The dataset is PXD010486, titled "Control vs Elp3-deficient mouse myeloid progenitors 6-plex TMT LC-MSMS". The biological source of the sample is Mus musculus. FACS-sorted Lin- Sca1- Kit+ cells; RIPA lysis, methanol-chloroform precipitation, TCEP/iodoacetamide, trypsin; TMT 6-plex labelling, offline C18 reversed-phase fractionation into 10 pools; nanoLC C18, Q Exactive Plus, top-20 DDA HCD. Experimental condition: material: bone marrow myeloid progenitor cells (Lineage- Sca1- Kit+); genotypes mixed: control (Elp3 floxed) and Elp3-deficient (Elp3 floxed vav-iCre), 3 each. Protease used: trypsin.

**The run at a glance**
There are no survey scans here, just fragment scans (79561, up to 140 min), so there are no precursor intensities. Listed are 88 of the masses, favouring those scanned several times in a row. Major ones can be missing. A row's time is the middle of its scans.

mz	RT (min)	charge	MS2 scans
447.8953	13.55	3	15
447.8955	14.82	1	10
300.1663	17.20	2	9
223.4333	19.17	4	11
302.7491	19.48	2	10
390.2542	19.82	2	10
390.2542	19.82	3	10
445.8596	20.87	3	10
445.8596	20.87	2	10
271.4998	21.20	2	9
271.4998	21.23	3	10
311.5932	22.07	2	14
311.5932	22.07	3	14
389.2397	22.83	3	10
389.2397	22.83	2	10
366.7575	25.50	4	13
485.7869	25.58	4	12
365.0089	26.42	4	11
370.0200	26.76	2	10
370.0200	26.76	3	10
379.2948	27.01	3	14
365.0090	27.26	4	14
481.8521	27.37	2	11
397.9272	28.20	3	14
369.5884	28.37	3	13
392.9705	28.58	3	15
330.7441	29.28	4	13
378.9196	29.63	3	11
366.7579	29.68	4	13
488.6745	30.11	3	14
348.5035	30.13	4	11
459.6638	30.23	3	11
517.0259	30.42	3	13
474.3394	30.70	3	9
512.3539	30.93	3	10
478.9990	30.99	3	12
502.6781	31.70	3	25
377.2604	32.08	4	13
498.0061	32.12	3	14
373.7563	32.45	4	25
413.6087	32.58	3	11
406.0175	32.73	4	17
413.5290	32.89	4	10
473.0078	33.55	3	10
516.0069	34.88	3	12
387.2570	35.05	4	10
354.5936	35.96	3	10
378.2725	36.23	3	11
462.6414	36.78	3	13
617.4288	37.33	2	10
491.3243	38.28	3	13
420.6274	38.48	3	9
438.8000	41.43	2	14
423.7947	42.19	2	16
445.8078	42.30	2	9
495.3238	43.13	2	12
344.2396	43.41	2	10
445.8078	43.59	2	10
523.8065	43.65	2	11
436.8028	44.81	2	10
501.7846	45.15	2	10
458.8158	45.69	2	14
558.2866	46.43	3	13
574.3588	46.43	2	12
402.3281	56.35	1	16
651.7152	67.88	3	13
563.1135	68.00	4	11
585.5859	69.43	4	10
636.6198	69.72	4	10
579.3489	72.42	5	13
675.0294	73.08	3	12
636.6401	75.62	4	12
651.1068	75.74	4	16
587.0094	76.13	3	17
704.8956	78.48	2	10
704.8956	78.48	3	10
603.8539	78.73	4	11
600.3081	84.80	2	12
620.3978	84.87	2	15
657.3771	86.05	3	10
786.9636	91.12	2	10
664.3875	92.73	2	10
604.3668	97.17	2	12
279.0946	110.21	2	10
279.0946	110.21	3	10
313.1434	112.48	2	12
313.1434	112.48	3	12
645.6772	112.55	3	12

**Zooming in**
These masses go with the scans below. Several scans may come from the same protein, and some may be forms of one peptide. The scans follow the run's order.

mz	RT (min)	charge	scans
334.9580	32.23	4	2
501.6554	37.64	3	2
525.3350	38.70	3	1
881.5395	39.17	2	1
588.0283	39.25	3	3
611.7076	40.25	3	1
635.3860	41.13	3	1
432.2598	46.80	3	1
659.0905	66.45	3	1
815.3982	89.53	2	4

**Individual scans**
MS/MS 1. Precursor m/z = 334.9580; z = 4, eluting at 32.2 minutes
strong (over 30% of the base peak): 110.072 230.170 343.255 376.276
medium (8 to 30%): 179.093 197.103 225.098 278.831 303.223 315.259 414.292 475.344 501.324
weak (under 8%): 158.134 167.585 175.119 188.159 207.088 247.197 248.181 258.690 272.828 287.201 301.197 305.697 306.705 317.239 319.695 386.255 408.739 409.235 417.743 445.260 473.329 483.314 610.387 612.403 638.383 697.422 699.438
Top candidate: [+229.1629]-IASHSHVK[+229.1629]
Posterior probability: 99%
Other possibilities: none
Peaks accounted for: 376.276: y1, 475.344: y2, 612.403: y3, 306.705: y3 2+, 699.438: y4, 343.255: b1, 414.292: b2, 501.324: b3, 638.383: b4, 319.695: b4 2+, 483.314: b3-H2O, 315.259: a1, 473.329: a3, 610.387: a4, 197.103: SH-CO internal, 207.088: SH-H2O internal, 225.098: SH internal, 110.072: imm H, 230.170: intact tag

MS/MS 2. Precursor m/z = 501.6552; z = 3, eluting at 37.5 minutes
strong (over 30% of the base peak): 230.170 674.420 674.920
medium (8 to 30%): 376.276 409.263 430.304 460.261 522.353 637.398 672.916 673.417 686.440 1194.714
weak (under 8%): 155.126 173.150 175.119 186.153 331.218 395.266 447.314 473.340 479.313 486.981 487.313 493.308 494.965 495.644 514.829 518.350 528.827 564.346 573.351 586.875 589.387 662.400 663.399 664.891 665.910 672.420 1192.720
Top candidate: [+229.1629]-TEK[+229.1629]PAAAK[+229.1629]
Posterior probability: 99%
Other possibilities: none
Peaks accounted for: 376.276: y1, 447.314: y2, 518.350: y3, 589.387: y4, 686.440: y5, 522.353: y6 2+, 586.875: y7 2+, 331.218: b1, 460.261: b2, 409.263: b3 2+, 493.308: b5 2+, 528.827: b6 2+, 564.346: b7 2+, 230.170: intact tag

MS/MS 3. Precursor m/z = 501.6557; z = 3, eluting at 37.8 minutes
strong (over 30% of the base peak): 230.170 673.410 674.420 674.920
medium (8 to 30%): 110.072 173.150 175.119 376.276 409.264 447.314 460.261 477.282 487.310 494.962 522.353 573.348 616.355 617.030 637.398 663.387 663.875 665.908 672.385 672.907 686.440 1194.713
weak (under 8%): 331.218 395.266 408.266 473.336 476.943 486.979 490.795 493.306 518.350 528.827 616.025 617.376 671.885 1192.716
Same precursor as scan 2 and at about the same time. Recurring here: scan 2's b3 2+, b5 2+, b6 2+, y1, y2, y3, y5 and y6 2+.
Top candidate: [+229.1629]-TEK[+229.1629]PAAAK[+229.1629]
Posterior probability: 99%
Other possibilities: none
Peaks accounted for: 376.276: y1, 447.314: y2, 518.350: y3, 686.440: y5, 522.353: y6 2+, 331.218: b1, 460.261: b2, 409.264: b3 2+, 493.306: b5 2+, 528.827: b6 2+, 230.170: intact tag

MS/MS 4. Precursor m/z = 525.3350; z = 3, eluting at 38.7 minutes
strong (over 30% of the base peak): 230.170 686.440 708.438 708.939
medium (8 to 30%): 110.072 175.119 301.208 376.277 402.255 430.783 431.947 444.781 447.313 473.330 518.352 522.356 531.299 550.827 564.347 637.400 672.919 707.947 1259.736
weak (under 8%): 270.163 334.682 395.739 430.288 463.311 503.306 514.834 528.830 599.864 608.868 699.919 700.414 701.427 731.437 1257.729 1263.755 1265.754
Relative to scan 3, the neutral mass is about 71.04 Da heavier. Shared peaks include that scan's y1, y2, y3, y5 and y6 2+. Moved by the same mass, divided by the ion's charge: scan 3's b1 to 402.255 (b2 here), b2 to 531.299 (b3 here), b3 2+ to 444.781 (b4 2+ here), b5 2+ to 528.830 (b6 2+ here), b6 2+ to 564.347 (b7 2+ here).
Top candidate: [+229.1629]-ATEK[+229.1629]PAAAK[+229.1629]
Posterior probability: 99%
Other possibilities: none
Peaks accounted for: 376.277: y1, 447.313: y2, 518.352: y3, 686.440: y5, 522.356: y6 2+, 637.400: y8 2+, 301.208: b1, 402.255: b2, 531.299: b3, 444.781: b4 2+, 528.830: b6 2+, 564.347: b7 2+, 599.864: b8 2+, 430.288: y2-NH3, 503.306: a3, 230.170: intact tag

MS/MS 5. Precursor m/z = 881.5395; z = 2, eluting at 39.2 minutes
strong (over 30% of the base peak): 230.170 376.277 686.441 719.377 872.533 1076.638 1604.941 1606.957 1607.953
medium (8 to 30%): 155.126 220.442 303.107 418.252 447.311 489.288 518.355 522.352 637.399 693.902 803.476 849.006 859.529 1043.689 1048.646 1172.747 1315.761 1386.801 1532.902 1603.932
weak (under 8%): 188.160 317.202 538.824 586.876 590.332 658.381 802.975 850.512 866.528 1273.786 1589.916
Compared with scan 4, this peptide measures about 188.08 Da heavier. Shared peaks include scan 4's y1, y2, y3, y5, y6 2+ and y8 2+. Moved by the same mass, divided by the ion's charge: that scan's b1 to 489.288 (b3 here), b2 to 590.332 (b4 here), b3 to 719.377 (b5 here), b4 2+ to 538.824 (b6 2+ here), b7 2+ to 658.381 (b9 2+ here).
Top candidate: [+229.1629]-STATEK[+229.1629]PAAAK[+229.1629]
Posterior probability: 99%
Other possibilities: none
Peaks accounted for: 376.277: y1, 447.311: y2, 518.355: y3, 686.441: y5, 1043.689: y6, 522.352: y6 2+, 1172.747: y7, 586.876: y7 2+, 1273.786: y8, 637.399: y8 2+, 317.202: b1, 418.252: b2, 489.288: b3, 590.332: b4, 719.377: b5, 1076.638: b6, 538.824: b6 2+, 1315.761: b9, 658.381: b9 2+, 1386.801: b10, 693.902: b10 2+, 1048.646: a6, 872.533: parent-H2O 2+, 230.170: intact tag

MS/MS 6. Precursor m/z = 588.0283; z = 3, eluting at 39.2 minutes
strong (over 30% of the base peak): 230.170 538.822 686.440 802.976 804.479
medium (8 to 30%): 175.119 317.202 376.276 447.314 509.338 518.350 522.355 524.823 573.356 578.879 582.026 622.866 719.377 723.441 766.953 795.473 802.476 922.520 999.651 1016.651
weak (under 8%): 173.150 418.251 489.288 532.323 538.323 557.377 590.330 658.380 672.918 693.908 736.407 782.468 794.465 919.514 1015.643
Same neutral mass as scan 5, in a different charge state and at about the same time. Recurring here: scan 5's b6 2+, b9 2+, b10 2+, y1, y2, y3, y5 and y6 2+.
Top candidate: [+229.1629]-STATEK[+229.1629]PAAAK[+229.1629]
Posterior probability: 99%
Other possibilities: none
Peaks accounted for: 376.276: y1, 447.314: y2, 518.350: y3, 686.440: y5, 522.355: y6 2+, 672.918: y9 2+, 723.441: y10 2+, 317.202: b1, 418.251: b2, 489.288: b3, 590.330: b4, 719.377: b5, 538.822: b6 2+, 622.866: b8 2+, 658.380: b9 2+, 693.908: b10 2+, 582.026: parent-H2O 3+, 230.170: intact tag

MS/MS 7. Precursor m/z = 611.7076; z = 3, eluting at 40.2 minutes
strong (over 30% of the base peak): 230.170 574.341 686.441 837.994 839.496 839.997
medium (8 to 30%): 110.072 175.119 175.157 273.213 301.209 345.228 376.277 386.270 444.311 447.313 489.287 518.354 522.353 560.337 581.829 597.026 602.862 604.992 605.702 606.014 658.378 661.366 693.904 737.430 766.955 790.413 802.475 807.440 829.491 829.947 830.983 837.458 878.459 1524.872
Compared with scan 5, the neutral mass is about 71.04 Da heavier. Recurring here: scan 5's y1, y2, y3, y5 and y6 2+. Shifted by that mass, divided by the ion's charge: that scan's b2 to 489.287 (b3 here), b4 to 661.366 (b5 here), b5 to 790.413 (b6 here), b6 2+ to 574.341 (b7 2+ here), b9 2+ to 693.904 (b10 2+ here).
Top candidate: [+229.1629]-ASTATEK[+229.1629]PAAAK[+229.1629]
Posterior probability: 99%
Other possibilities: none
Peaks accounted for: 376.277: y1, 447.313: y2, 518.354: y3, 686.441: y5, 522.353: y6 2+, 766.955: y11 2+, 301.209: b1, 489.287: b3, 661.366: b5, 790.413: b6, 574.341: b7 2+, 658.378: b9 2+, 693.904: b10 2+, 273.213: a1, 605.702: parent-H2O 3+, 230.170: intact tag

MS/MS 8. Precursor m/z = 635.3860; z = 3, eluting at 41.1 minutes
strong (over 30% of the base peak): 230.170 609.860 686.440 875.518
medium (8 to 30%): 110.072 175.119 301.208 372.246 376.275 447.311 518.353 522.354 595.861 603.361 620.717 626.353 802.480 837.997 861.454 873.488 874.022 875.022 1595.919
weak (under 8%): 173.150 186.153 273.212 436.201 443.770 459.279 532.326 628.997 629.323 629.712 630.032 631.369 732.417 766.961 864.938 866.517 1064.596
Against scan 7, the neutral mass is about 71.04 Da heavier. Recurring here: scan 7's b1, y1, y2, y3, y5, y6 2+ and y11 2+. Moved by the same mass, divided by the ion's charge: that scan's b5 to 732.417 (b6 here), b6 to 861.454 (b7 here), b7 2+ to 609.860 (b8 2+ here).
Top candidate: [+229.1629]-AASTATEK[+229.1629]PAAAK[+229.1629]
Posterior probability: 99%
Other possibilities: none
Peaks accounted for: 376.275: y1, 447.311: y2, 518.353: y3, 686.440: y5, 522.354: y6 2+, 766.961: y11 2+, 802.480: y12 2+, 301.208: b1, 372.246: b2, 459.279: b3, 631.369: b5, 732.417: b6, 861.454: b7, 609.860: b8 2+, 273.212: a1, 629.712: parent-NH3 3+, 230.170: intact tag

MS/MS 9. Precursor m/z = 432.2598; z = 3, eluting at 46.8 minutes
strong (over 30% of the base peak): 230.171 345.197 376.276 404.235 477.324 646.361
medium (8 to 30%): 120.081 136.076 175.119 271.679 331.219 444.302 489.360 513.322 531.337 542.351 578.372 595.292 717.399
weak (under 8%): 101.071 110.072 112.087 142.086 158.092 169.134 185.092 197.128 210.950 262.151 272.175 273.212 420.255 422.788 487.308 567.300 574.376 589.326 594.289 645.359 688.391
Top candidate: [+229.1629]-TLSDATTK[+229.1629]
Posterior probability: 99%
Other possibilities: none
Peaks accounted for: 376.276: y1, 477.324: y2, 578.372: y3, 331.219: b1, 444.302: b2, 531.337: b3, 646.361: b4, 717.399: b5, 513.322: b3-H2O, 230.171: intact tag

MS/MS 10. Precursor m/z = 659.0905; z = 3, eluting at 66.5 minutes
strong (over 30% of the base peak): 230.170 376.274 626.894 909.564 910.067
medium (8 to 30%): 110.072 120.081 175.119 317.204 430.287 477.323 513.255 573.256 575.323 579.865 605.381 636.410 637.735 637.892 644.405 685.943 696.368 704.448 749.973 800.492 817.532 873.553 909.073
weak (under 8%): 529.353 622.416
Top candidate: [+229.1629]-SLVNK[+229.1629]GTLVQTK[+229.1629]
Posterior probability: 99%
Other possibilities: none
Peaks accounted for: 376.274: y1, 477.323: y2, 605.381: y3, 704.448: y4, 817.532: y5, 317.204: b1, 430.287: b2, 529.353: b3, 579.865: b7 2+, 636.410: b8 2+, 685.943: b9 2+, 749.973: b10 2+, 800.492: b11 2+, 230.170: intact tag

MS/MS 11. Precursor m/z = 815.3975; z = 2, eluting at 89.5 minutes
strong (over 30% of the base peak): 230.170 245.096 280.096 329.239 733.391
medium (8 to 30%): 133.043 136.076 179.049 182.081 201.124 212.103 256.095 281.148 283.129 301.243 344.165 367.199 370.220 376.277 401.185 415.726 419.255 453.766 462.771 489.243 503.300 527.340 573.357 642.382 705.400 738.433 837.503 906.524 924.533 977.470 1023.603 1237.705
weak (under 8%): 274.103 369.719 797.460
Top candidate: [+229.1629]-VPFC[+57.0215]PM[+15.9949]VGSEVY
Posterior probability: 95%
Other possibilities: [+229.1629]-VPFC[+57.0215]P[+15.9949]MVGSEVY [5%]
Localization is not certain.
Fragments explained for the first candidate: 182.081: y1, 281.148: y2, 329.239: b1, 573.357: b3, 733.391: b4, 977.470: b6, 301.243: a1, 256.095: GSE-H2O internal, 274.103: GSE internal, 344.165: PM[+15.9949]V internal, 401.185: PM[+15.9949]VG internal, 133.043: imm C(cam), 136.076: imm Y, 230.170: intact tag

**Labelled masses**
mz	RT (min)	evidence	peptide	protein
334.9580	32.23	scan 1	[+229.1629]-IASHSHVK[+229.1629]	Ruvbl1
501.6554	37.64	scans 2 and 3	[+229.1629]-TEK[+229.1629]PAAAK[+229.1629]	H1-1
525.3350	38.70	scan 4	[+229.1629]-ATEK[+229.1629]PAAAK[+229.1629]	H1-1
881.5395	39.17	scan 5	[+229.1629]-STATEK[+229.1629]PAAAK[+229.1629]	H1-1
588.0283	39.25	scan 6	[+229.1629]-STATEK[+229.1629]PAAAK[+229.1629]	H1-1
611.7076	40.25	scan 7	[+229.1629]-ASTATEK[+229.1629]PAAAK[+229.1629]	H1-1
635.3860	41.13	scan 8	[+229.1629]-AASTATEK[+229.1629]PAAAK[+229.1629]	H1-1
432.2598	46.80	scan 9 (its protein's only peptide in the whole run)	[+229.1629]-TLSDATTK[+229.1629]	Cyrib (rests on one peptide)
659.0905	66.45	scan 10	[+229.1629]-SLVNK[+229.1629]GTLVQTK[+229.1629]	H1-1
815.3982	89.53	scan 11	[+229.1629]-VPFC[+57.0215]PM[+15.9949]VGSEVY (site uncertain)	Ruvbl1

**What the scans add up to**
- Scans 1 and 11: 2 peptides of RuvB-like 1 (Ruvbl1, P60122). These scans cover residues 15-22 and 91-102 of its 456 residues.
- Scans 2, 3, 4, 5, 6, 7, 8 and 10: 6 peptides of Histone H1.1 (H1-1, P43275). These scans cover residues 10-22 and 88-99 of its 213 residues.